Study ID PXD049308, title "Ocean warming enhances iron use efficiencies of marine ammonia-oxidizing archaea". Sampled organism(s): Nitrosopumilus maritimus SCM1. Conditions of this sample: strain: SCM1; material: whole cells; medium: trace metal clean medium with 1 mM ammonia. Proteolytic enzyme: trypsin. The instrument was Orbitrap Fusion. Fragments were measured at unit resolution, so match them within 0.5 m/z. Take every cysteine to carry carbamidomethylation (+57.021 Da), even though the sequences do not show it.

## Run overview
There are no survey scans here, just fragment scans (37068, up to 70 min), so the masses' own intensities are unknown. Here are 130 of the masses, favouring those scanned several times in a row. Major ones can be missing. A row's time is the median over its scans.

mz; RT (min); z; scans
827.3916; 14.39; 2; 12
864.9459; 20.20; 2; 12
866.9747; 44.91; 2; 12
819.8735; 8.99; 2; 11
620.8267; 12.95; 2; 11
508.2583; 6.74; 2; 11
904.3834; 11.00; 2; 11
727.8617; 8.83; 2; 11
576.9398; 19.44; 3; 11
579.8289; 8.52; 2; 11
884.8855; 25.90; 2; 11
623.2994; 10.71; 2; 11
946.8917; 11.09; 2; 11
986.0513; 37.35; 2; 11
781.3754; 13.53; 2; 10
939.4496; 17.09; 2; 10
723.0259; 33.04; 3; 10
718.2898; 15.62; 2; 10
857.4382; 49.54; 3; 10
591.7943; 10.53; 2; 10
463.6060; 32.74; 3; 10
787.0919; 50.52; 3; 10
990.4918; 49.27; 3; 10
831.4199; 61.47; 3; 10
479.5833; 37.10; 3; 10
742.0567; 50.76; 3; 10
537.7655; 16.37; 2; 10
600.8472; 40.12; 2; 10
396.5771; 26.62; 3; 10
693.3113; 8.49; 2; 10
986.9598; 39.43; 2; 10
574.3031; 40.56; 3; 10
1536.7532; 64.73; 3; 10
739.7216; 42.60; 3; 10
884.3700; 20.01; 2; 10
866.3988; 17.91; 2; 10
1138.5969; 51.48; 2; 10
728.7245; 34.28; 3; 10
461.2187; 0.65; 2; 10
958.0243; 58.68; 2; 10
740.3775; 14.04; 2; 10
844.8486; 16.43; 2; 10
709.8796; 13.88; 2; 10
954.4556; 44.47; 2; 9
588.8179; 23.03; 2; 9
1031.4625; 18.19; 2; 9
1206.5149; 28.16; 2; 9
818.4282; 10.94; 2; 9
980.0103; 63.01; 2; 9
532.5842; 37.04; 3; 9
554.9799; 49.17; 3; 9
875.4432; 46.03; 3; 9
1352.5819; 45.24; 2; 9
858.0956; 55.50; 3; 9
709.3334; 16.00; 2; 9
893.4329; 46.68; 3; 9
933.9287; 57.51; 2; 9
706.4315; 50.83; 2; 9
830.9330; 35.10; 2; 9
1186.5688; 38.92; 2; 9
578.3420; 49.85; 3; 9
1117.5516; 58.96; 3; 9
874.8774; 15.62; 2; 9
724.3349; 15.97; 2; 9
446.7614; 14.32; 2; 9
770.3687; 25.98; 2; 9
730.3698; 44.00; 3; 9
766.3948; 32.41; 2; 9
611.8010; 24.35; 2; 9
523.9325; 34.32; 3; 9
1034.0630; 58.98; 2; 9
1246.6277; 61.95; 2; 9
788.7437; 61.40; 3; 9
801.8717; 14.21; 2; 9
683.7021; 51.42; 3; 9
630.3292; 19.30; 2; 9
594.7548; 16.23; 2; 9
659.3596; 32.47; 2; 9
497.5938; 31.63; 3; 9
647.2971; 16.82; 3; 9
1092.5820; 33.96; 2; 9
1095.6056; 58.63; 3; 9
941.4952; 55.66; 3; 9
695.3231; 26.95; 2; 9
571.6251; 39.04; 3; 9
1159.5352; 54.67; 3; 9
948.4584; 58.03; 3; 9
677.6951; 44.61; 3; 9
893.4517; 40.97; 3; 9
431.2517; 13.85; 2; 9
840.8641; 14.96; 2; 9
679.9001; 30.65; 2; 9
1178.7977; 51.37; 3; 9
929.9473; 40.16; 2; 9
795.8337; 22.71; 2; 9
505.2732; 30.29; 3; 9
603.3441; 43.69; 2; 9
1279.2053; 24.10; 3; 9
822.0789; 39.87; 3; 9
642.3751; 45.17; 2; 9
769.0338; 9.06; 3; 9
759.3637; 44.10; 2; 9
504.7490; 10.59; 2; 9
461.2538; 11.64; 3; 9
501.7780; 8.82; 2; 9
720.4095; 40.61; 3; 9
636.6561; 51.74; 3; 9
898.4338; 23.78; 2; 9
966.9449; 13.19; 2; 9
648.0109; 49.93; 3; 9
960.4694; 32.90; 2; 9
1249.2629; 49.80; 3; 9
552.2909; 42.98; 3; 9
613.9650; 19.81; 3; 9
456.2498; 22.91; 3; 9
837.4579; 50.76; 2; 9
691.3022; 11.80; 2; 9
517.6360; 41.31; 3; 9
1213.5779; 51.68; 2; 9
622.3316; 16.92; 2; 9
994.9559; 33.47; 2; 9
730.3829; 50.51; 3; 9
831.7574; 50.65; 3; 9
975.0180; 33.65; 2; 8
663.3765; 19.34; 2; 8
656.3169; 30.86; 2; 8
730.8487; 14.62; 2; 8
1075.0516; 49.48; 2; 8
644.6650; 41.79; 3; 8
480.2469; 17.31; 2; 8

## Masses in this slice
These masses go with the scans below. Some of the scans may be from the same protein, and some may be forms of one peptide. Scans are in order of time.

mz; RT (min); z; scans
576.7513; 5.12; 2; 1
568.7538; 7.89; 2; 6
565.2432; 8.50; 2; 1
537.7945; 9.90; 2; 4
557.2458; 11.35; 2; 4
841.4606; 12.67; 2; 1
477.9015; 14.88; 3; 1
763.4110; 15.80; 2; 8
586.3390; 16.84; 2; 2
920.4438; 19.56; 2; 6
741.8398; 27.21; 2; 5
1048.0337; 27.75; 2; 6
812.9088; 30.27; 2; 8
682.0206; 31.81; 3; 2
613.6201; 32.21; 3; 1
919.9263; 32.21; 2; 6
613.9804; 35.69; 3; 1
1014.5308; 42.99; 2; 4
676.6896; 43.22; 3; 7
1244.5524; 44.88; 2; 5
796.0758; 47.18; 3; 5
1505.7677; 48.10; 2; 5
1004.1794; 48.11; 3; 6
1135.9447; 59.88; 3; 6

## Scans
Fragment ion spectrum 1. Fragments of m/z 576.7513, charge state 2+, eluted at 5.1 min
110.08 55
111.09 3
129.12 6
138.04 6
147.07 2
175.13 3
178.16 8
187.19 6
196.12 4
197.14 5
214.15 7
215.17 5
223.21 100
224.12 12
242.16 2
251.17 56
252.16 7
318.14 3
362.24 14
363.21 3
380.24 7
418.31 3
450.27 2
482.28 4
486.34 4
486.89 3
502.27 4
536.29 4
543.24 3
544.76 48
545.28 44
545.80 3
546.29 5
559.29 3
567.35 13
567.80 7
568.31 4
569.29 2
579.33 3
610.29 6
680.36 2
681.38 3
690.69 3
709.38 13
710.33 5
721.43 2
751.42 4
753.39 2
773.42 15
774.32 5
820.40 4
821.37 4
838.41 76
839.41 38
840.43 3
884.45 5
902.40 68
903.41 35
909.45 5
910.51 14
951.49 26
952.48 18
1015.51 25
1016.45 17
Identified fragments: 175.13 [y1 +R]; 482.28 [y3 +M(ox)C]; 610.29 [y4 +Q]; 773.42 [y5 +Y]; 902.40 [y6 +E]; 1015.51 [y7 +I]; 251.17 [b2 +HI]; 380.24 [b3 +E]; 543.24 [b4 +Y]; 318.14 [y2-NH3]; 884.45 [y6-H2O]; 362.24 [b3-H2O]; 223.21 [a2]; 567.80 [precursor-H2O++]; 774.32 [y5 isotope]; 903.41 [y6 isotope]; 1016.45 [y7 isotope]
Proposed peptide: HIEYQM(ox)CR, probability 0.99

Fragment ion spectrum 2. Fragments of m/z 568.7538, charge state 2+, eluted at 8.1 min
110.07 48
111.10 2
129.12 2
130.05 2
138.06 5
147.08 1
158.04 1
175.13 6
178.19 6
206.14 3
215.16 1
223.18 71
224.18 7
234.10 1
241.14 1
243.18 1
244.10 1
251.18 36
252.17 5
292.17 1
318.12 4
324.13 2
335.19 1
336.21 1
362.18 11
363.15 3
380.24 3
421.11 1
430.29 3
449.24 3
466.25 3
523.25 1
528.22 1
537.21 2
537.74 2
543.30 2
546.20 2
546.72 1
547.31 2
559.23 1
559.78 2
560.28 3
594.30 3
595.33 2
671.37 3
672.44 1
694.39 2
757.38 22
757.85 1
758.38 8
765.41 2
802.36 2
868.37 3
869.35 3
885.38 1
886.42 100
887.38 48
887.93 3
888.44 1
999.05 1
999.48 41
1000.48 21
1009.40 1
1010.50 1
Against scan 1, the neutral mass is about 16.00 Da lighter. Shared peaks include that scan's b2, b3 and y1. Shifted by that mass: that scan's y3 to 466.25, y4 to 594.30, y5 to 757.38, y6 to 886.42, y7 to 999.48.
Identified fragments: 175.13 [y1 +R]; 466.25 [y3 +MC]; 594.30 [y4 +Q]; 757.38 [y5 +Y]; 886.42 [y6 +E]; 999.48 [y7 +I]; 251.18 [b2 +HI]; 380.24 [b3 +E]; 671.37 [b5 +YQ]; 318.12 [y2-NH3]; 449.24 [y3-NH3]; 868.37 [y6-H2O]; 362.18 [b3-H2O]; 223.18 [a2]; 363.15 [b3-H2O isotope]; 672.44 [b5 isotope]; 887.38 [y6 isotope]; 1000.48 [y7 isotope]
Proposed peptide: HIEYQMCR, probability 0.99

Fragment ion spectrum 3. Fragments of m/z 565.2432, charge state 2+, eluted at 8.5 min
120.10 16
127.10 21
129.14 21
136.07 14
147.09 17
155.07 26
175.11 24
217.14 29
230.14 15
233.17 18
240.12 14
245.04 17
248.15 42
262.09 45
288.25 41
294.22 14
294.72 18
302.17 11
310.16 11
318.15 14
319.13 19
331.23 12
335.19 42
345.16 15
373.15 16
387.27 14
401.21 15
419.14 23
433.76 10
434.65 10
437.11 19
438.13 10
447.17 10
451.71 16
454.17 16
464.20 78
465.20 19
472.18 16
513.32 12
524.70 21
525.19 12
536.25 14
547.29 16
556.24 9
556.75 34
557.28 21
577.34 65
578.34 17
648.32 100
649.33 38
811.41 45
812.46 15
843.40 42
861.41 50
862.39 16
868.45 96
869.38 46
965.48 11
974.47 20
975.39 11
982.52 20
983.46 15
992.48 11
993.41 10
Identified fragments: 175.11 [y1 +R]; 335.19 [y2 +C]; 464.20 [y3 +E]; 577.34 [y4 +I]; 648.32 [y5 +A]; 811.41 [y6 +Y]; 868.45 [y7 +G]; 982.52 [y8 +N]; 262.09 [b2 +M(ox)N]; 319.13 [b3 +G]; 318.15 [y2-NH3]; 447.17 [y3-NH3]; 965.48 [y8-NH3]; 245.04 [b2-NH3]; 302.17 [b3-NH3]; 536.25 [b5-NH3]; 120.10 [a1]; 454.17 [a4]; 525.19 [a5]; 556.24 [precursor-H2O++]; 136.07 [Y immonium]; 578.34 [y4 isotope]; 649.33 [y5 isotope]; 812.46 [y6 isotope]; 869.38 [y7 isotope]; 983.46 [y8 isotope]
Proposed peptide: M(ox)NGYAIECR, probability 0.99

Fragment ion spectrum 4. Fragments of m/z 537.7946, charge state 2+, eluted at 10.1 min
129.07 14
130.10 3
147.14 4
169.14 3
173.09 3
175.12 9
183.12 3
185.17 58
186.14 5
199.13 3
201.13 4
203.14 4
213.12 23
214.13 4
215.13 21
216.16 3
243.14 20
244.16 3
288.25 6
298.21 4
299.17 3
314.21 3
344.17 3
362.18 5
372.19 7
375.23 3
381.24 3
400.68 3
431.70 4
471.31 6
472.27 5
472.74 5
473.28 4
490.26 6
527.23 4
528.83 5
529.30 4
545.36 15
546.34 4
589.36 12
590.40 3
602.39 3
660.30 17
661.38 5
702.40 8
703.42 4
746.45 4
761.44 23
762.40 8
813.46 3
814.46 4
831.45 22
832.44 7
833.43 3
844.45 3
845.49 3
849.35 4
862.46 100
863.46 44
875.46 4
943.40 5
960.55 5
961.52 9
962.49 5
Identified fragments: 175.12 [y1 +R]; 288.25 [y2 +L]; 545.36 [y4 +QE]; 660.30 [y5 +D]; 761.44 [y6 +T]; 381.24 [y6++]; 862.46 [y7 +T]; 431.70 [y7++]; 961.52 [y8 +V]; 213.12 [b2 +LV]; 314.21 [b3 +T]; 527.23 [y4-H2O]; 844.45 [y7-H2O]; 845.49 [y7-NH3]; 185.17 [a2]; 528.83 [precursor-H2O++]; 546.34 [y4 isotope]; 661.38 [y5 isotope]; 762.40 [y6 isotope]; 863.46 [y7 isotope]; 962.49 [y8 isotope]
Proposed peptide: LVTTDQELR, probability 0.99

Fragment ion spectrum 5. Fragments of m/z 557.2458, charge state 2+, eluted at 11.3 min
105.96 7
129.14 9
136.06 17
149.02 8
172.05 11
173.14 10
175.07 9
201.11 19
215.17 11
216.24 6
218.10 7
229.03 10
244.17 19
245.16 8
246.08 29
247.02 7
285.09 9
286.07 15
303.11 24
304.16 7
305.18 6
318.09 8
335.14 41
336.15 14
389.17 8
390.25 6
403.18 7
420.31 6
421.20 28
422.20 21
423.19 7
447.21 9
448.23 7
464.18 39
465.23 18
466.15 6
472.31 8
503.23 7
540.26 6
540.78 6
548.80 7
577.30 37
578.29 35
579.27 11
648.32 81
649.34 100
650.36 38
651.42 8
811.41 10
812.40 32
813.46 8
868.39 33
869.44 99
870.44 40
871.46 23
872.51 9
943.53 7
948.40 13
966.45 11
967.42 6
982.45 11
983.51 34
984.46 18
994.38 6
Against scan 3, the neutral mass is about 15.99 Da lighter. The peaks in common include that scan's y1, y2, y3, y4, y5, y6, y7 and y8. Shifted by that mass: scan 3's b2 to 246.08, b3 to 303.11.
Identified fragments: 175.07 [y1 +R]; 335.14 [y2 +C]; 464.18 [y3 +E]; 577.30 [y4 +I]; 648.32 [y5 +A]; 811.41 [y6 +Y]; 868.39 [y7 +G]; 982.45 [y8 +N]; 246.08 [b2 +MN]; 303.11 [b3 +G]; 466.15 [b4 +Y]; 318.09 [y2-NH3]; 447.21 [y3-NH3]; 229.03 [b2-NH3]; 285.09 [b3-H2O]; 286.07 [b3-NH3]; 218.10 [a2]; 136.06 [Y immonium]
Proposed peptide: MNGYAIECR, probability 0.99

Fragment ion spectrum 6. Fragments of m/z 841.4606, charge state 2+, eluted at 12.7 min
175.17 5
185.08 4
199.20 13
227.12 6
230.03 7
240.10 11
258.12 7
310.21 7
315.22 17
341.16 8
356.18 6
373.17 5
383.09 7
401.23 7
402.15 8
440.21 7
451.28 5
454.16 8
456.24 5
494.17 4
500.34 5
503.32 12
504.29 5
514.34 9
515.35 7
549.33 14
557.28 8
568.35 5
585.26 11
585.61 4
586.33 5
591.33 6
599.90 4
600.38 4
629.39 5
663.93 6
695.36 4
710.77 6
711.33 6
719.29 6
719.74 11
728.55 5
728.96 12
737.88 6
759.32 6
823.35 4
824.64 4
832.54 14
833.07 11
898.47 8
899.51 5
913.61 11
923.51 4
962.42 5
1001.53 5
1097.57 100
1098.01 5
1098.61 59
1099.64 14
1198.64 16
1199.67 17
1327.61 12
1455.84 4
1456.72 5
Identified fragments: 175.17 [y1 +R]; 503.32 [y4 +EAK]; 913.61 [y8]; 1097.57 [y10 +PS]; 549.33 [y10++]; 1198.64 [y11 +T]; 599.90 [y11++]; 663.93 [y12++ +Q]; 1455.84 [y13 +E]; 728.55 [y13++]; 227.12 [b2 +LI]; 356.18 [b3 +E]; 585.26 [b5 +QT]; 568.35 [b5-NH3]; 199.20 [a2]; 456.24 [a4]; 557.28 [a5]; 832.54 [precursor-H2O++]; 504.29 [y4 isotope]
Proposed peptide: LIEQTPSPVVDEAKR, probability 0.99

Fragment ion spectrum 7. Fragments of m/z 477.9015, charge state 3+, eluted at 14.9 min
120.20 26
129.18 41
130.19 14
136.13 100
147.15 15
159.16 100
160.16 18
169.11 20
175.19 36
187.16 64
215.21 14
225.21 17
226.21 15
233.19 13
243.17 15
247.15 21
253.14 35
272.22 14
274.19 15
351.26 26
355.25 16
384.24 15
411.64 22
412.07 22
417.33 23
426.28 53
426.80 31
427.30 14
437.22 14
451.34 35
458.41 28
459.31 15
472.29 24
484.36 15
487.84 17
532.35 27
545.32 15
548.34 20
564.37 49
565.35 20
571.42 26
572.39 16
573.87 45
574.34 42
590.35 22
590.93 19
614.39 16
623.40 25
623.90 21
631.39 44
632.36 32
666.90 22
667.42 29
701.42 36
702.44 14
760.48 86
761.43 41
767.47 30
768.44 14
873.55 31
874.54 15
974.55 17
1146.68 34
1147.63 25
Identified fragments: 175.19 [y1 +R]; 451.34 [y3 +FE]; 564.37 [y4 +L]; 701.42 [y5 +H]; 351.26 [y5++]; 590.35 [y10++]; 253.14 [b2 +DH]; 484.36 [y8-H2O++]; 225.21 [a2]; 472.29 [precursor-H2O+++]; 120.20 [F immonium]; 565.35 [y4 isotope]; 702.44 [y5 isotope]
Proposed peptide: DHHGNAVHLFER, probability 0.99

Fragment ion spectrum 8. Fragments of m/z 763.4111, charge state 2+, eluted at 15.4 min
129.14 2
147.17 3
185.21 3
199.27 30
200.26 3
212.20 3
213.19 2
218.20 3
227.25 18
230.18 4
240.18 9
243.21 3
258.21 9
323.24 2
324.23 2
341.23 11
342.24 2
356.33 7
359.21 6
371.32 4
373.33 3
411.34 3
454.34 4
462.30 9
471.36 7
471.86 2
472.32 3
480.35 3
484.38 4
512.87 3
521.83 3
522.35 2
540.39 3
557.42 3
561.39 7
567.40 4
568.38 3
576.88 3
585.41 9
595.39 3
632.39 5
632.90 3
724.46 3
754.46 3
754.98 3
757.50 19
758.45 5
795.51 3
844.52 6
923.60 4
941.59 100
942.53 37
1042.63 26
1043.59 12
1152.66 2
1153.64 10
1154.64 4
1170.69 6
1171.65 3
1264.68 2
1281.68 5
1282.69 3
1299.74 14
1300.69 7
Against scan 6, the neutral mass is about 156.10 Da lighter. Shared peaks include scan 6's b2, b3 and b5. Moved by the same mass, divided by the ion's charge: that scan's y8 to 757.50 (y7 here), y10 to 941.59 (y9 here), y10++ to 471.36 (y9++ here), y11 to 1042.63 (y10 here), y11++ to 521.83 (y10++ here).
Identified fragments: 147.17 [y1 +K]; 218.20 [y2 +A]; 462.30 [y4 +DE]; 561.39 [y5 +V]; 757.50 [y7 +PV]; 844.52 [y8 +S]; 941.59 [y9 +P]; 471.36 [y9++]; 1042.63 [y10 +T]; 521.83 [y10++]; 1170.69 [y11 +Q]; 1299.74 [y12 +E]; 227.25 [b2 +LI]; 356.33 [b3 +E]; 484.38 [b4 +Q]; 585.41 [b5 +T]; 129.14 [y1-H2O]; 923.60 [y9-H2O]; 1152.66 [y11-H2O]; 1153.64 [y11-NH3]; 1281.68 [y12-H2O]; 567.40 [b5-H2O]; 199.27 [a2]; 557.42 [a5]; 754.46 [precursor-H2O++]; 758.45 [y7 isotope]; 942.53 [y9 isotope]; 1043.59 [y10 isotope]; 1154.64 [y11-NH3 isotope]; 1171.65 [y11 isotope]; 1300.69 [y12 isotope]
Proposed peptide: LIEQTPSPVVDEAK, probability 0.99

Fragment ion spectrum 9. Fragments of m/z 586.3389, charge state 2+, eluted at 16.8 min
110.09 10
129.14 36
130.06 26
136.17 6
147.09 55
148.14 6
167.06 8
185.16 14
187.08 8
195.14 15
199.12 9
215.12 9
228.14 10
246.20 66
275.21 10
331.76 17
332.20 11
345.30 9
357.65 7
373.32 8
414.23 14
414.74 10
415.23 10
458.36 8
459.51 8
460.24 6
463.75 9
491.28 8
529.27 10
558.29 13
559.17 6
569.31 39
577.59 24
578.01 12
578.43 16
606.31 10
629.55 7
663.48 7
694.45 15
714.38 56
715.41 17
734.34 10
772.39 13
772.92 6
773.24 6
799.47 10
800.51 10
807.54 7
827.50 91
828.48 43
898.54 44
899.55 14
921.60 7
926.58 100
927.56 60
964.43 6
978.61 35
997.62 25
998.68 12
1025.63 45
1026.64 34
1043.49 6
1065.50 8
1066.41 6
Identified fragments: 147.09 [y1 +K]; 246.20 [y2 +V]; 345.30 [y3 +V]; 458.36 [y4 +L]; 415.23 [b3 +REE]; 714.38 [b6 +IGE]; 827.50 [b7 +L]; 414.23 [b7++]; 926.58 [b8 +V]; 463.75 [b8++]; 1025.63 [b9 +V]; 228.14 [y2-H2O]; 129.14 [a1]; 799.47 [a7]; 997.62 [y9-H2O or a9]; 577.59 [precursor-H2O++]; 715.41 [b6 isotope]; 828.48 [b7 isotope]; 927.56 [b8 isotope]; 1026.64 [b9 isotope]
Proposed peptide: REEIGELVVK, probability 0.99

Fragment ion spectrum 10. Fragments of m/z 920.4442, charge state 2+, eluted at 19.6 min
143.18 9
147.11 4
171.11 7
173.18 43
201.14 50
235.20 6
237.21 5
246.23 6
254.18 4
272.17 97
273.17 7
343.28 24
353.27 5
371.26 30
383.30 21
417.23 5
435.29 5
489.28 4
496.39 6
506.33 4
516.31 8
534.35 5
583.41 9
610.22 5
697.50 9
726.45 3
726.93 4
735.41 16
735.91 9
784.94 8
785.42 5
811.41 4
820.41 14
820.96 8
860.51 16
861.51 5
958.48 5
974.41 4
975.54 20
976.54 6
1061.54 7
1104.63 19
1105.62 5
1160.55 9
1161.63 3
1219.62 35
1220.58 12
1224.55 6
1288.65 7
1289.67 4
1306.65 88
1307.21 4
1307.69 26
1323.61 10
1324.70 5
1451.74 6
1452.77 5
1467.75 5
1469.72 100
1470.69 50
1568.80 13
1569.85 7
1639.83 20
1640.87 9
Identified fragments: 147.11 [y1 +K]; 246.23 [y2 +V]; 383.30 [y3 +H]; 496.39 [y4 +L]; 583.41 [y5 +S]; 697.50 [y6 +N]; 860.51 [y7 +Y]; 975.54 [y8 +D]; 1104.63 [y9 +E]; 1219.62 [y10 +D]; 1306.65 [y11 +S]; 1469.72 [y12 +Y]; 735.41 [y12++]; 1568.80 [y13 +V]; 784.94 [y13++]; 1639.83 [y14 +A]; 820.41 [y14++]; 201.14 [b2 +TV]; 272.17 [b3 +A]; 371.26 [b4 +V]; 534.35 [b5 +Y]; 958.48 [y8-NH3]; 1288.65 [y11-H2O]; 1451.74 [y12-H2O]; 726.45 [y12-H2O++]; 811.41 [y14-H2O++]; 254.18 [b3-H2O]; 353.27 [b4-H2O]; 516.31 [b5-H2O]; 173.18 [a2]; 343.28 [a4]; 506.33 [a5]; 861.51 [y7 isotope]; 976.54 [y8 isotope]; 1105.62 [y9 isotope]; 1220.58 [y10 isotope]; 1470.69 [y12 isotope]; 1569.85 [y13 isotope]; 1640.87 [y14 isotope]
Proposed peptide: TVAVYSDEDYNSLHVK, probability 0.99

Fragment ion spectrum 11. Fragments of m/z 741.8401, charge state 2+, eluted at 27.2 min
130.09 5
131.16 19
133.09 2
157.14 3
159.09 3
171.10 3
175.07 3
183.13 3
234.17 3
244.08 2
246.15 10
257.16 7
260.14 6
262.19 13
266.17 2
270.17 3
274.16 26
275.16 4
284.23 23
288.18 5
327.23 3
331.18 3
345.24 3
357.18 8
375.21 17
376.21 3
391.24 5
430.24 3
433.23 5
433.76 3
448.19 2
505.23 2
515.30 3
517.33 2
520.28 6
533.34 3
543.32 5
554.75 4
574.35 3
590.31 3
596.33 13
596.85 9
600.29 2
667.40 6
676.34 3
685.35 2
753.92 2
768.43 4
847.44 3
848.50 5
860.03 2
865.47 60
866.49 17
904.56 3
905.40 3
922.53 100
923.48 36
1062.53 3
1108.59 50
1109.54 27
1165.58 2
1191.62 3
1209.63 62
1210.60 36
Identified fragments: 175.07 [y1 +R]; 262.19 [y2 +S]; 391.24 [y3 +E]; 520.28 [y4 +E]; 667.40 [y5 +F]; 768.43 [y6 +T]; 865.47 [y7 +P]; 433.23 [y7++]; 922.53 [y8 +G]; 1108.59 [y9 +W]; 1209.63 [y10 +T]; 685.35 [y11++ +C]; 274.16 [b2 +LC]; 375.21 [b3 +T]; 157.14 [y1-H2O]; 847.44 [y7-H2O]; 848.50 [y7-NH3]; 904.56 [y8-H2O]; 1191.62 [y10-H2O]; 596.33 [y10-H2O++]; 357.18 [b3-H2O]; 543.32 [b4-H2O]; 600.29 [b5-H2O]; 246.15 [a2]; 533.34 [a4]; 590.31 [a5]; 159.09 [W immonium]; 376.21 [b3 isotope]; 866.49 [y7 isotope]; 923.48 [y8 isotope]; 1109.54 [y9 isotope]; 1210.60 [y10 isotope]
Proposed peptide: LCTWGPTFEESR, probability 0.99

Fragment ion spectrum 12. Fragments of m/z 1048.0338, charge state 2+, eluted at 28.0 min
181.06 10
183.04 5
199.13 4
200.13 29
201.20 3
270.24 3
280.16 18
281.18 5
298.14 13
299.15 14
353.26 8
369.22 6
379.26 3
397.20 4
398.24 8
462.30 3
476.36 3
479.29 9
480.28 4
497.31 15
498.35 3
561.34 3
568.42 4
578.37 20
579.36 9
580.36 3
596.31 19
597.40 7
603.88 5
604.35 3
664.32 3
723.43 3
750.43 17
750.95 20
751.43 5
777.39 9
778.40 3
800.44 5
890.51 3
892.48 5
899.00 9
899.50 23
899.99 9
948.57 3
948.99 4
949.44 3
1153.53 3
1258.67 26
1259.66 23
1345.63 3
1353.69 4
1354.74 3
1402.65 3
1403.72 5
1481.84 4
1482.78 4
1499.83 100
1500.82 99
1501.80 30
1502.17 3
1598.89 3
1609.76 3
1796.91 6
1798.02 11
Identified fragments: 476.36 [y4]; 777.39 [y7 +TAE]; 892.48 [y8 +D]; 1258.67 [y12]; 1345.63 [y13 +S]; 1499.83 [y15 +PG]; 1598.89 [y16 +V]; 1796.91 [y18 +PT]; 899.00 [y18++]; 948.57 [y19++ +V]; 200.13 [b2 +AQ]; 299.15 [b3 +V]; 497.31 [b5 +PT]; 596.31 [b6 +V]; 750.43 [b8 +PG]; 664.32 [y13-H2O++]; 1481.84 [y15-H2O]; 1482.78 [y15-NH3]; 183.04 [b2-NH3]; 379.26 [b4-NH3]; 479.29 [b5-H2O]; 578.37 [b6-H2O]; 568.42 [a6]; 498.35 [b5 isotope]; 597.40 [b6 isotope]; 778.40 [y7 isotope]; 1259.66 [y12 isotope]; 1500.82 [y15 isotope]
Proposed peptide: AQVPTVPGSPGLVDTAEEAEK, probability 0.99

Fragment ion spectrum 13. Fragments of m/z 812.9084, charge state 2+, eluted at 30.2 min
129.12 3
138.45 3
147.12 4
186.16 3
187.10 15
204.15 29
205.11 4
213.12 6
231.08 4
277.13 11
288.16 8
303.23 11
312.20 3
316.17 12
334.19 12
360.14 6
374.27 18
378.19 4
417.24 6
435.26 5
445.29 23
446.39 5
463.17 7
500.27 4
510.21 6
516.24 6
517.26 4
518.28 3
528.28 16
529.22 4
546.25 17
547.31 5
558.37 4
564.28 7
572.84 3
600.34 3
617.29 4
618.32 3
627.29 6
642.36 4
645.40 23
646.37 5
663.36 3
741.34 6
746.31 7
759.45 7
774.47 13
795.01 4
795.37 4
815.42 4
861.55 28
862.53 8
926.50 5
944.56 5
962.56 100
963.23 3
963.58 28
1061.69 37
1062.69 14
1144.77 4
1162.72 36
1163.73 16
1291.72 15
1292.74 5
Identified fragments: 147.12 [y1 +K]; 204.15 [y2 +G]; 303.23 [y3 +V]; 374.27 [y4 +A]; 445.29 [y5 +A]; 558.37 [y6 +I]; 645.40 [y7 +S]; 774.47 [y8 +E]; 861.55 [y9 +S]; 962.56 [y10 +T]; 1061.69 [y11 +V]; 1162.72 [y12 +T]; 1291.72 [y13 +E]; 187.10 [b2 +EG]; 334.19 [b3 +F]; 463.17 [b4 +E]; 564.28 [b5 +T]; 663.36 [b6 +V]; 129.12 [y1-H2O]; 186.16 [y2-H2O]; 944.56 [y10-H2O]; 1144.77 [y12-H2O]; 316.17 [b3-H2O]; 546.25 [b5-H2O]; 746.31 [b7-H2O]; 435.26 [a4]; 446.39 [y5 isotope]; 547.31 [b5-H2O isotope]; 862.53 [y9 isotope]; 1062.69 [y11 isotope]; 1163.73 [y12 isotope]; 1292.74 [y13 isotope]
Proposed peptide: EGFETVTSESIAAVGK, probability 0.99

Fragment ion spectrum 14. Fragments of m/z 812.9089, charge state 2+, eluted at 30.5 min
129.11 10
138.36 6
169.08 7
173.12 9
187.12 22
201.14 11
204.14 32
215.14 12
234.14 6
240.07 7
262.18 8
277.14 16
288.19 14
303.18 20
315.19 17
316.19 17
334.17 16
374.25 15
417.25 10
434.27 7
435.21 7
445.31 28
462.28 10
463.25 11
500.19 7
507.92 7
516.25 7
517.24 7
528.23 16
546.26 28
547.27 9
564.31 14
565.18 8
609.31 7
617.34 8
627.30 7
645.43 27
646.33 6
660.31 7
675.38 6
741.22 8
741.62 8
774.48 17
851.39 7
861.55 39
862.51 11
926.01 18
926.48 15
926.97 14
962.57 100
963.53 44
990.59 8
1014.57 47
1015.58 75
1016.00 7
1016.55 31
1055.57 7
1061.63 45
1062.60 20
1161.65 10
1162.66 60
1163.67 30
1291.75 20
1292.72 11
The same precursor as scan 13 and at about the same time. The peaks in common include scan 13's y5, y7, y8, y9, y10, y11, y12 and y13.
Identified fragments: 204.14 [y2 +GK]; 303.18 [y3 +V]; 374.25 [y4 +A]; 445.31 [y5 +A]; 645.43 [y7 +SI]; 774.48 [y8 +E]; 861.55 [y9 +S]; 962.57 [y10 +T]; 1061.63 [y11 +V]; 1162.66 [y12 +T]; 1291.75 [y13 +E]; 187.12 [b2 +EG]; 334.17 [b3 +F]; 463.25 [b4 +E]; 564.31 [b5 +T]; 851.39 [b8 +VTS]; 129.11 [y1-H2O]; 169.08 [b2-H2O]; 316.19 [b3-H2O]; 546.26 [b5-H2O]; 435.21 [a4]; 547.27 [b5-H2O isotope]; 646.33 [y7 isotope]; 862.51 [y9 isotope]; 963.53 [y10 isotope]; 1062.60 [y11 isotope]; 1163.67 [y12 isotope]; 1292.72 [y13 isotope]
Proposed peptide: EGFETVTSESIAAVGK, probability 0.99

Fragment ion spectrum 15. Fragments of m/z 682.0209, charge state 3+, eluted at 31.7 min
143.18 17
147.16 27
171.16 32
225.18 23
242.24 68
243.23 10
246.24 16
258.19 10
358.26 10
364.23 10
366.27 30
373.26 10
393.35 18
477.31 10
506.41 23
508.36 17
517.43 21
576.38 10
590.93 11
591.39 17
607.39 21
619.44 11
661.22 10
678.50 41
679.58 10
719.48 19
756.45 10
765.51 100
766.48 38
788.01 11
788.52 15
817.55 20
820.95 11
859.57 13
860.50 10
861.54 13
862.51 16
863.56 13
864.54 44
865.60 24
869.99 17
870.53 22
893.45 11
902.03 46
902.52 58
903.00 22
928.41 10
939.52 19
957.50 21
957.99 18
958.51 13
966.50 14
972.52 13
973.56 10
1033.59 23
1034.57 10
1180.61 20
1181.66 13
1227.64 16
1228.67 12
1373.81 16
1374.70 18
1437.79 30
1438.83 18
Identified fragments: 147.16 [y1 +K]; 246.24 [y2 +V]; 393.35 [y3 +F]; 508.36 [y4 +D]; 678.50 [y6 +GL]; 765.51 [y7 +S]; 864.54 [y8 +V]; 506.41 [y9++ +M(ox)]; 1227.64 [y11 +SE]; 1437.79 [y13 +PI]; 719.48 [y13++]; 788.01 [y14++ +H]; 902.03 [y16++ +VE]; 242.24 [b2 +LQ]; 171.16 [b3++ +V]; 607.39 [b5 +EH]; 817.55 [b7 +PI]; 1033.59 [b9 +SE]; 517.43 [b9++]; 1180.61 [b10 +M(ox)]; 590.93 [b10++]; 225.18 [b2-NH3]; 679.58 [y6 isotope]; 766.48 [y7 isotope]; 865.60 [y8 isotope]; 1034.57 [b9 isotope]; 1181.66 [b10 isotope]; 1228.67 [y11 isotope]; 1438.83 [y13 isotope]
Proposed peptide: LQVEHPISEM(ox)VSGLDFVK, probability 0.99

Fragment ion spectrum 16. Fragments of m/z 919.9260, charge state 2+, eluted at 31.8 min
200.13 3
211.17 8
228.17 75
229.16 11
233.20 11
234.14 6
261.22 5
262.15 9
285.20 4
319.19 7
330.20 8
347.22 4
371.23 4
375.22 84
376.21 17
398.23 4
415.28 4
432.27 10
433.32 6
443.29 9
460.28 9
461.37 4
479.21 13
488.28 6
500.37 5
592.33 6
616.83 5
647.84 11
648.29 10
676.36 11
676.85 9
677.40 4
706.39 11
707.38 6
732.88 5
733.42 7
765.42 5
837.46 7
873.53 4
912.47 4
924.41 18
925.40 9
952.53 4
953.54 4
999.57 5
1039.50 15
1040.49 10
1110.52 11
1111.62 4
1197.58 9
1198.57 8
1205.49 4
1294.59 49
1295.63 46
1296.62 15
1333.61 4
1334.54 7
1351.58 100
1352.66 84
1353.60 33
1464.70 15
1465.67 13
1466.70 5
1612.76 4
Identified fragments: 262.15 [y2 +DK]; 319.19 [y3 +G]; 479.21 [y4 +C]; 592.33 [y5 +L]; 706.39 [y6 +N]; 837.46 [y7 +M]; 924.41 [y8 +S]; 1039.50 [y9 +D]; 1110.52 [y10 +A]; 1197.58 [y11 +S]; 1294.59 [y12 +P]; 647.84 [y12++]; 1351.58 [y13 +G]; 676.36 [y13++]; 1464.70 [y14 +I]; 732.88 [y14++]; 228.17 [b2 +IN]; 375.22 [b3 +F]; 488.28 [b4 +I]; 1333.61 [y13-H2O]; 1334.54 [y13-NH3]; 211.17 [b2-NH3]; 200.13 [a2]; 347.22 [a3]; 460.28 [a4]; 376.21 [b3 isotope]; 707.38 [y6 isotope]; 925.40 [y8 isotope]; 1040.49 [y9 isotope]; 1111.62 [y10 isotope]; 1198.57 [y11 isotope]; 1295.63 [y12 isotope]; 1352.66 [y13 isotope]; 1465.67 [y14 isotope]
Proposed peptide: INFIGPSADSMNLCGDK, probability 0.99

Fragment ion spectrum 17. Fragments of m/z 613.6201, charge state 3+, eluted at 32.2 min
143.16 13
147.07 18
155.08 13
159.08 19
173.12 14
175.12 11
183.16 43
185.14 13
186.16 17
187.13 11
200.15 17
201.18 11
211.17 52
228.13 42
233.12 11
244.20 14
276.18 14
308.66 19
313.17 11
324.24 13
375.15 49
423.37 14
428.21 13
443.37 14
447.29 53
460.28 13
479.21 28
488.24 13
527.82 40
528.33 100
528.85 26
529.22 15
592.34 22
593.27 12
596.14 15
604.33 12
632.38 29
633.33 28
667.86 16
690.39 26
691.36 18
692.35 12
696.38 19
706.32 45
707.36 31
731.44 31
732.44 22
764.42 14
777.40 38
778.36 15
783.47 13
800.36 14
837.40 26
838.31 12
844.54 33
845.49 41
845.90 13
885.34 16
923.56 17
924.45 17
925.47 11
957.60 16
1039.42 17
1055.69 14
The same neutral mass as scan 16, at another charge and at about the same time. The peaks in common include that scan's b3, b4, y4, y5, y6, y7, y8 and y9.
Identified fragments: 147.07 [y1 +K]; 479.21 [y4 +CGD]; 592.34 [y5 +L]; 706.32 [y6 +N]; 837.40 [y7 +M]; 924.45 [y8 +S]; 1039.42 [y9 +D]; 228.13 [b2 +IN]; 375.15 [b3 +F]; 488.24 [b4 +I]; 800.36 [b8]; 528.33 [b5-NH3]; 200.15 [a2]; 460.28 [a4]; 838.31 [y7 isotope]; 925.47 [y8 isotope]
Proposed peptide: INFIGPSADSMNLCGDK, probability 0.99

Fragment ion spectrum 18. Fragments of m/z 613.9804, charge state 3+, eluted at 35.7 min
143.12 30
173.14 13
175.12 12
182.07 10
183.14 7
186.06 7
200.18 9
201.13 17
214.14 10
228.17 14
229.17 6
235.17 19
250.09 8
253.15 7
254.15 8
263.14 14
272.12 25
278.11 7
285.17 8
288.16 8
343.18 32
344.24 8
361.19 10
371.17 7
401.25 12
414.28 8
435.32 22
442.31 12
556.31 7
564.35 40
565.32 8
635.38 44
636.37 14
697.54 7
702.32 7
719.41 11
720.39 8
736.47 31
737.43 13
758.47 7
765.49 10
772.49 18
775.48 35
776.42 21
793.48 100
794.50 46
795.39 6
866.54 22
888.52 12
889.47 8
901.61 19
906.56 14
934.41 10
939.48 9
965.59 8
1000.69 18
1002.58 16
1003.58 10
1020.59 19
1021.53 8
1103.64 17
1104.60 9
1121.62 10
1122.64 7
Identified fragments: 175.12 [y1 +R]; 288.16 [y2 +L]; 435.32 [y3 +F]; 564.35 [y4 +E]; 635.38 [y5 +A]; 736.47 [y6 +T]; 793.48 [y7 +G]; 906.56 [y8 +L]; 1020.59 [y9 +N]; 1121.62 [y10 +T]; 143.12 [b2 +AA]; 272.12 [b3 +E]; 343.18 [b4 +A]; 442.31 [b5 +V]; 556.31 [b6 +N]; 719.41 [b7 +Y]; 934.41 [b9 +TN]; 775.48 [y7-H2O]; 888.52 [y8-H2O]; 1002.58 [y9-H2O]; 1103.64 [y10-H2O]; 254.15 [b3-H2O]; 702.32 [b7-NH3]; 414.28 [a5]; 565.32 [y4 isotope]; 636.37 [y5 isotope]; 737.43 [y6 isotope]; 794.50 [y7 isotope]; 889.47 [y8-H2O isotope]; 1003.58 [y9-H2O isotope]; 1021.53 [y9 isotope]; 1122.64 [y10 isotope]
Proposed peptide: AAEAVNYTNLGTAEFLR, probability 0.99

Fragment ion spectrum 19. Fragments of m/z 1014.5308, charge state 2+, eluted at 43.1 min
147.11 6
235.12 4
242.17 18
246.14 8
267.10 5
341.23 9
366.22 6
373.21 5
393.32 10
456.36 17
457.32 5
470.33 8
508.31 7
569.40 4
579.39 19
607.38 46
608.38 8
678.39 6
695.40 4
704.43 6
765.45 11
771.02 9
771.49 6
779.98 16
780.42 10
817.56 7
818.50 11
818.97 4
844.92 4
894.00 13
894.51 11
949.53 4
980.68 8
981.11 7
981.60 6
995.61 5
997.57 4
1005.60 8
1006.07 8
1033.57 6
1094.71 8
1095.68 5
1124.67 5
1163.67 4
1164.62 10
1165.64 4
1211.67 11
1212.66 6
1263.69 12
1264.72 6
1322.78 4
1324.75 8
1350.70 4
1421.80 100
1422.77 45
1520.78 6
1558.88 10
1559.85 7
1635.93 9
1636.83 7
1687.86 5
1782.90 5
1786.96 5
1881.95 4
Against scan 15, the neutral mass is about 15.99 Da lighter. Shared peaks include that scan's b7, b9, y1, y2, y3, y4, y6 and y7. Shifted by that mass, divided by the ion's charge: that scan's b10 to 1164.62, y11 to 1211.67, y13 to 1421.80, y14++ to 779.98, y16++ to 894.00.
Identified fragments: 147.11 [y1 +K]; 246.14 [y2 +V]; 393.32 [y3 +F]; 508.31 [y4 +D]; 678.39 [y6 +GL]; 765.45 [y7 +S]; 995.61 [y9 +MV]; 1124.67 [y10 +E]; 1211.67 [y11 +S]; 1324.75 [y12 +I]; 1421.80 [y13 +P]; 1558.88 [y14 +H]; 779.98 [y14++]; 1687.86 [y15 +E]; 1786.96 [y16 +V]; 894.00 [y16++]; 242.17 [b2 +LQ]; 341.23 [b3 +V]; 470.33 [b4 +E]; 607.38 [b5 +H]; 704.43 [b6 +P]; 817.56 [b7 +I]; 1033.57 [b9 +SE]; 1164.62 [b10 +M]; 1263.69 [b11 +V]; 1350.70 [b12 +S]; 1520.78 [b14 +GL]; 1635.93 [b15 +D]; 818.50 [b15++]; 1782.90 [b16 +F]; 1881.95 [b17 +V]; 771.02 [y14-H2O++]; 579.39 [a5]; 1322.78 [a12]; 608.38 [b5 isotope]; 1165.64 [b10 isotope]; 1212.66 [y11 isotope]; 1264.72 [b11 isotope]; 1422.77 [y13 isotope]; 1559.85 [y14 isotope]; 1636.83 [b15 isotope]
Proposed peptide: LQVEHPISEMVSGLDFVK, probability 0.99

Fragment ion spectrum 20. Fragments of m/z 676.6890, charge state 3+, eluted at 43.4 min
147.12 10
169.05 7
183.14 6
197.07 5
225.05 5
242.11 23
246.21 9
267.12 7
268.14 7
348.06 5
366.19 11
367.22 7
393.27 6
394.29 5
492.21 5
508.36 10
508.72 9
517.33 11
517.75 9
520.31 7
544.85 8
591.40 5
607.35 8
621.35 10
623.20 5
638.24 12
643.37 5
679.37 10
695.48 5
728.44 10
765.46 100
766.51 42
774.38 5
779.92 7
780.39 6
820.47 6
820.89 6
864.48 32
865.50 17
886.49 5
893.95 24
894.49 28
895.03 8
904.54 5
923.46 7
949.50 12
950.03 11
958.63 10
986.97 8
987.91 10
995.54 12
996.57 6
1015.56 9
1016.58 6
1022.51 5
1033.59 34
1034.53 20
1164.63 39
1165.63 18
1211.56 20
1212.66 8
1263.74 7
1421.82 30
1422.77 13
The same neutral mass as scan 19, in a different charge state and at about the same time. Shared peaks include that scan's y3, y4, y7, y9, y11, y13, y14++ and y16++.
Identified fragments: 147.12 [y1 +K]; 246.21 [y2 +V]; 393.27 [y3 +F]; 197.07 [y3++]; 508.36 [y4 +D]; 621.35 [y5 +L]; 765.46 [y7 +SG]; 864.48 [y8 +V]; 995.54 [y9 +M]; 1211.56 [y11 +SE]; 1421.82 [y13 +PI]; 779.92 [y14++ +H]; 520.31 [y14+++]; 893.95 [y16++ +VE]; 242.11 [b2 +LQ]; 607.35 [b5 +VEH]; 904.54 [b8 +PIS]; 1033.59 [b9 +E]; 517.33 [b9++]; 1164.63 [b10 +M]; 1263.74 [b11 +V]; 225.05 [b2-NH3]; 886.49 [b8-H2O]; 1015.56 [b9-H2O]; 695.48 [b13-H2O++]; 508.72 [b9-NH3++ or b9-H2O++]; 766.51 [y7 isotope]; 865.50 [y8 isotope]; 996.57 [y9 isotope]; 1016.58 [b9-H2O isotope]; 1034.53 [b9 isotope]; 1165.63 [b10 isotope]; 1212.66 [y11 isotope]; 1422.77 [y13 isotope]
Proposed peptide: LQVEHPISEMVSGLDFVK, probability 0.99

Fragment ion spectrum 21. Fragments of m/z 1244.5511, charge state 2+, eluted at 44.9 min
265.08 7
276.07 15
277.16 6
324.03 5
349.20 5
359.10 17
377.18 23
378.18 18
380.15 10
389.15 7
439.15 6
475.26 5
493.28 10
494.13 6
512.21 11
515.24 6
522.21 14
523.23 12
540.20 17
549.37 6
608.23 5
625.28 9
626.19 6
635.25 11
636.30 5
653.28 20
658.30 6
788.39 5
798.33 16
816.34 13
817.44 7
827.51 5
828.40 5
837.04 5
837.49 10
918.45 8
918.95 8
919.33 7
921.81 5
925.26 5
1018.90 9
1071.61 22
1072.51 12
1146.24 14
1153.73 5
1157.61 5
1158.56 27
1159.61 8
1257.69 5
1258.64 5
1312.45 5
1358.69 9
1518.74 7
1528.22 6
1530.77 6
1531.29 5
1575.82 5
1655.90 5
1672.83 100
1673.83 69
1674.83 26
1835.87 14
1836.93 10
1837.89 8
Identified fragments: 549.37 [y5]; 827.51 [y7 +YD]; 1071.61 [y9 +PF]; 1158.56 [y10 +S]; 1257.69 [y11 +V]; 1358.69 [y12 +T]; 1518.74 [y13 +C]; 1575.82 [y14 +G]; 1672.83 [y15 +P]; 837.04 [y15++]; 1835.87 [y16 +Y]; 918.45 [y16++]; 276.07 [b2 +CD]; 377.18 [b3 +T]; 540.20 [b4 +Y]; 653.28 [b5 +L]; 816.34 [b6 +Y]; 1655.90 [y15-NH3]; 359.10 [b3-H2O]; 522.21 [b4-H2O]; 635.25 [b5-H2O]; 798.33 [b6-H2O]; 1312.45 [b11-H2O]; 512.21 [a4]; 625.28 [a5]; 636.30 [b5-H2O isotope]; 817.44 [b6 isotope]; 1072.51 [y9 isotope]; 1159.61 [y10 isotope]; 1258.64 [y11 isotope]; 1673.83 [y15 isotope]; 1836.93 [y16 isotope]
Proposed peptide: CDTYLYPGCTVSPFYDSLMAK, probability 0.99

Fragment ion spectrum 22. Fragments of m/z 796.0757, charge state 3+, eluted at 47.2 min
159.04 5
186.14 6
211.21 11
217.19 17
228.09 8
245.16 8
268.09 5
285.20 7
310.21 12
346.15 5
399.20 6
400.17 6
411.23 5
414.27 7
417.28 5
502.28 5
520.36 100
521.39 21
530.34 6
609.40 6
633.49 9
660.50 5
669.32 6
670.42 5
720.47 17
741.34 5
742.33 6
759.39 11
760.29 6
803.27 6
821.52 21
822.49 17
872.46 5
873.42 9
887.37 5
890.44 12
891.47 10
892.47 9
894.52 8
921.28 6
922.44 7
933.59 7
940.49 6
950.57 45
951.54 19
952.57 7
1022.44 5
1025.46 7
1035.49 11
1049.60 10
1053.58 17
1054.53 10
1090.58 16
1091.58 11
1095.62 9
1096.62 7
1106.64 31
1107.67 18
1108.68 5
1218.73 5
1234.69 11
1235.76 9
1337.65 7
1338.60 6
Identified fragments: 310.21 [y2 +YK]; 520.36 [y4 +PL]; 633.49 [y5 +I]; 720.47 [y6 +S]; 821.52 [y7 +T]; 411.23 [y7++]; 950.57 [y8 +E]; 1049.60 [y9 +V]; 1106.64 [y10 +G]; 1234.69 [y11 +Q]; 245.16 [b2 +ML]; 346.15 [b3 +T]; 417.28 [b4 +A]; 530.34 [b5 +L]; 759.39 [b7 +ND]; 890.44 [b8 +M]; 1053.58 [b9 +Y]; 1337.65 [b12 +VQG]; 669.32 [b12++]; 933.59 [y8-NH3]; 399.20 [b4-H2O]; 741.34 [b7-H2O]; 742.33 [b7-NH3]; 873.42 [b8-NH3]; 1035.49 [b9-H2O]; 660.50 [b12-H2O++]; 217.19 [a2]; 1025.46 [a9]; 521.39 [y4 isotope]; 760.29 [b7 isotope]; 951.54 [y8 isotope]; 1054.53 [b9 isotope]; 1107.67 [y10 isotope]; 1235.76 [y11 isotope]; 1338.60 [b12 isotope]
Proposed peptide: MLTALNDMYVQGVETSIPLYK, probability 0.99

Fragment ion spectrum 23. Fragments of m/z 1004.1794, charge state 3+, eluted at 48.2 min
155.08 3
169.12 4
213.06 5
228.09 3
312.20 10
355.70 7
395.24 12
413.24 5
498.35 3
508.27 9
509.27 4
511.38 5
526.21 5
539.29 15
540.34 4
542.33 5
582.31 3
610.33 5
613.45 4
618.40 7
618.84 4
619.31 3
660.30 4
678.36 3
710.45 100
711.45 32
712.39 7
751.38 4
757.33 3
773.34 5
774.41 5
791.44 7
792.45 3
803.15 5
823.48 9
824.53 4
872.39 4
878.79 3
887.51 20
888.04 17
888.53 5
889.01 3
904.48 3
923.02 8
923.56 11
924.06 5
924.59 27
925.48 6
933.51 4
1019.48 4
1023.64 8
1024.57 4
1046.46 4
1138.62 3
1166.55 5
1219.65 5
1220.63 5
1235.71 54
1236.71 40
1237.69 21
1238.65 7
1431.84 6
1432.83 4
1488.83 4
Identified fragments: 542.33 [y5]; 613.45 [y6 +A]; 710.45 [y7 +P]; 823.48 [y8 +I]; 924.59 [y9 +T]; 1023.64 [y10 +V]; 1138.62 [y11 +D]; 1235.71 [y12 +P]; 618.40 [y12++]; 1431.84 [y14 +PV]; 1488.83 [y15 +G]; 923.02 [y19++]; 228.09 [b2 +IN]; 791.44 [b7]; 904.48 [b8 +L]; 1019.48 [b9 +D]; 1166.55 [b10 +F]; 526.21 [b5-NH3]; 773.34 [b7-H2O]; 774.41 [b7-NH3]; 1219.65 [b11-H2O]; 887.51 [y18++ or b8-NH3]; 711.45 [y7 isotope]; 792.45 [b7 isotope]; 824.53 [y8 isotope]; 925.48 [y9 isotope]; 1024.57 [y10 isotope]; 1236.71 [y12 isotope]; 1432.83 [y14 isotope]
Proposed peptide: INAEDTFLDFAPSTGPVPDVTIPAGPNVR, probability 0.99

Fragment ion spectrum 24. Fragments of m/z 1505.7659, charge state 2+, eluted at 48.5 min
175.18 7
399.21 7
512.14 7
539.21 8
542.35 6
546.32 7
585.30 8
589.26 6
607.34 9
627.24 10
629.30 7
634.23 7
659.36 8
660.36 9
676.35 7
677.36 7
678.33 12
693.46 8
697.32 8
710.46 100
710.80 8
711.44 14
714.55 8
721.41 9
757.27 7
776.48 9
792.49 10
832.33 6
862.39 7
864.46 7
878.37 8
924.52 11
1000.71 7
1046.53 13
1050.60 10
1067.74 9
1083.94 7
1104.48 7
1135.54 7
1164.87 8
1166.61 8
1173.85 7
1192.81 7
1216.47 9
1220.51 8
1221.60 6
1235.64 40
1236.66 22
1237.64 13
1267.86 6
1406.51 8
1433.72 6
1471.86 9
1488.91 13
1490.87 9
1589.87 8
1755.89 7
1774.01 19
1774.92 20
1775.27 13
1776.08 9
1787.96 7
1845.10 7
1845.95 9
Same neutral mass as scan 23, in a different charge state and at about the same time. Recurring here: scan 23's b10, y5, y7, y9, y12 and y15.
Identified fragments: 175.18 [y1 +R]; 542.35 [y5]; 710.46 [y7 +PA]; 924.52 [y9 +TI]; 1235.64 [y12 +PDV]; 1488.91 [y15 +GPV]; 1589.87 [y16 +T]; 1774.01 [y18 +PS]; 1845.10 [y19 +A]; 1166.61 [b10]; 1237.64 [b11 +A]; 693.46 [y7-NH3]; 1471.86 [y15-NH3]; 1755.89 [y18-H2O]; 627.24 [b6-NH3]; 1220.51 [b11-NH3]; 1221.60 [b11-NH3 isotope]; 1236.66 [y12 isotope]; 1774.92 [y18 isotope]; 1845.95 [y19 isotope]
Proposed peptide: INAEDTFLDFAPSTGPVPDVTIPAGPNVR, probability 0.90

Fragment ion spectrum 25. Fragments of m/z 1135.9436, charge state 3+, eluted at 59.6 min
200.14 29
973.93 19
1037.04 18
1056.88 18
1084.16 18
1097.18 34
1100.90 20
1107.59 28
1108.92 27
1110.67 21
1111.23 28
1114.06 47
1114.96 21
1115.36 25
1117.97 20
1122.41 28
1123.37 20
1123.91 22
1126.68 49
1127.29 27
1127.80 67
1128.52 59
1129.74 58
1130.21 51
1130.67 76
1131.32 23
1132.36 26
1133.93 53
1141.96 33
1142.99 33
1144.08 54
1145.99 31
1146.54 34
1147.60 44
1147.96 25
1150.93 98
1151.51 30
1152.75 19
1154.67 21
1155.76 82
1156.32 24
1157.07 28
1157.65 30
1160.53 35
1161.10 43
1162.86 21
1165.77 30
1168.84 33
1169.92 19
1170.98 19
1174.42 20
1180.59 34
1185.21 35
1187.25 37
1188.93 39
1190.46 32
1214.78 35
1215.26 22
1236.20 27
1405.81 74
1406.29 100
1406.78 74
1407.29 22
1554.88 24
Identified fragments: 1151.51 [y21++]; 1405.81 [y27++]; 200.14 [b2 +AQ]; 1130.21 [precursor-H2O+++]
Proposed peptide: AQVPTVPGSPGLVDTAEEAEKIANEIGYPVLLK, probability 0.60

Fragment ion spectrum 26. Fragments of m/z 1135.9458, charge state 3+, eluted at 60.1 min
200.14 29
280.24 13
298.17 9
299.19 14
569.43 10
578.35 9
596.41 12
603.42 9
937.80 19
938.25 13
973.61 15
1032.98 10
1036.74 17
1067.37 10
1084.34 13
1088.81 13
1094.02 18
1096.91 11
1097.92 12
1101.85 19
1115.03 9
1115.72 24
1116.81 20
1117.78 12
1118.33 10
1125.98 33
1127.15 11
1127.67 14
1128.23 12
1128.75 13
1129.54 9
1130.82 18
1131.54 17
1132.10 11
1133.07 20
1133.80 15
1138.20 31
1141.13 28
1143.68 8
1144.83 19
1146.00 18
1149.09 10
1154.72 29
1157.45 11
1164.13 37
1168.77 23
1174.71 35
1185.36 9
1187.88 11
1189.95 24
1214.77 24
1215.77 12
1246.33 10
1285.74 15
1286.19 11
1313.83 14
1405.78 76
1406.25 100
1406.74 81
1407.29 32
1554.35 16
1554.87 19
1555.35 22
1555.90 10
Against scan 12, this peptide measures about 1310.76 Da heavier. Shared peaks include scan 12's b2, b3 and b6. Moved by the same mass, divided by the ion's charge: that scan's y18++ to 1554.35 (y30++ here).
Identified fragments: 569.43 [y5]; 1405.78 [y27++]; 937.80 [y27+++]; 1554.35 [y30++ +PTV]; 1036.74 [y30+++]; 200.14 [b2 +AQ]; 299.19 [b3 +V]; 596.41 [b6 +PTV]; 1131.54 [b23++]; 1127.67 [y10-H2O]; 578.35 [b6-H2O]; 973.61 [b11-H2O]
Proposed peptide: AQVPTVPGSPGLVDTAEEAEKIANEIGYPVLLK, probability 0.60

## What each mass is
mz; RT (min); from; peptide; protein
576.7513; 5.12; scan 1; HIEYQM(ox)CR; Carbamoyl-phosphate synthase L chain ATP-binding (A9A341)
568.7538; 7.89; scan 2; HIEYQMCR; Carbamoyl-phosphate synthase L chain ATP-binding (A9A341)
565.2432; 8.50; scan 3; M(ox)NGYAIECR; Carbamoyl-phosphate synthase L chain ATP-binding (A9A341)
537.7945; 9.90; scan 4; LVTTDQELR; Carbamoyl-phosphate synthase L chain ATP-binding (A9A341)
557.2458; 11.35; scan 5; MNGYAIECR; Carbamoyl-phosphate synthase L chain ATP-binding (A9A341)
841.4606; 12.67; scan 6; LIEQTPSPVVDEAKR; Carbamoyl-phosphate synthase L chain ATP-binding (A9A341)
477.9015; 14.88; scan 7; DHHGNAVHLFER; Carbamoyl-phosphate synthase L chain ATP-binding (A9A341)
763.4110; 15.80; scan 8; LIEQTPSPVVDEAK; Carbamoyl-phosphate synthase L chain ATP-binding (A9A341)
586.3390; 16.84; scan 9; REEIGELVVK; Carbamoyl-phosphate synthase L chain ATP-binding (A9A341)
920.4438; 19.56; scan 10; TVAVYSDEDYNSLHVK; Carbamoyl-phosphate synthase L chain ATP-binding (A9A341)
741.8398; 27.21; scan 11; LCTWGPTFEESR; Carbamoyl-phosphate synthase L chain ATP-binding (A9A341)
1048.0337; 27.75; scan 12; AQVPTVPGSPGLVDTAEEAEK; Carbamoyl-phosphate synthase L chain ATP-binding (A9A341)
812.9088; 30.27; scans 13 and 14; EGFETVTSESIAAVGK; Carbamoyl-phosphate synthase L chain ATP-binding (A9A341)
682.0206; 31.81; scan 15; LQVEHPISEM(ox)VSGLDFVK; Carbamoyl-phosphate synthase L chain ATP-binding (A9A341)
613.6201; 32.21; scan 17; INFIGPSADSMNLCGDK; Carbamoyl-phosphate synthase L chain ATP-binding (A9A341)
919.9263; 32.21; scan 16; INFIGPSADSMNLCGDK; Carbamoyl-phosphate synthase L chain ATP-binding (A9A341)
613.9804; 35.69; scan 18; AAEAVNYTNLGTAEFLR; Carbamoyl-phosphate synthase L chain ATP-binding (A9A341)
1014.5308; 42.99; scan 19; LQVEHPISEMVSGLDFVK; Carbamoyl-phosphate synthase L chain ATP-binding (A9A341)
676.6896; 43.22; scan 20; LQVEHPISEMVSGLDFVK; Carbamoyl-phosphate synthase L chain ATP-binding (A9A341)
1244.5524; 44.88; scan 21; CDTYLYPGCTVSPFYDSLMAK; Carbamoyl-phosphate synthase L chain ATP-binding (A9A341)
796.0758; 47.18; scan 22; MLTALNDMYVQGVETSIPLYK; Carbamoyl-phosphate synthase L chain ATP-binding (A9A341)
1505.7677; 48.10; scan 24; INAEDTFLDFAPSTGPVPDVTIPAGPNVR; Carbamoyl-phosphate synthase L chain ATP-binding (A9A341)
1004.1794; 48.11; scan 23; INAEDTFLDFAPSTGPVPDVTIPAGPNVR; Carbamoyl-phosphate synthase L chain ATP-binding (A9A341)
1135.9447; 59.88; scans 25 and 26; AQVPTVPGSPGLVDTAEEAEKIANEIGYPVLLK (uncertain); Carbamoyl-phosphate synthase L chain ATP-binding (A9A341), if the peptide is right

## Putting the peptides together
- Scans 1, 2, 3, 4, 5, 6, 7, 8, 9, 10, 11, 12, 13, 14, 15, 16, 17, 18, 19, 20, 21, 22, 23 and 24: 17 peptides of Carbamoyl-phosphate synthase L chain ATP-binding (Nmar_0273, A9A341). These scans cover residues 28-43, 100-116, 126-146, 170-194, 208-227, 238-278, 293-310, 330-400 and 403-423 of its 495 residues. Scans 25 and 26 may belong here too.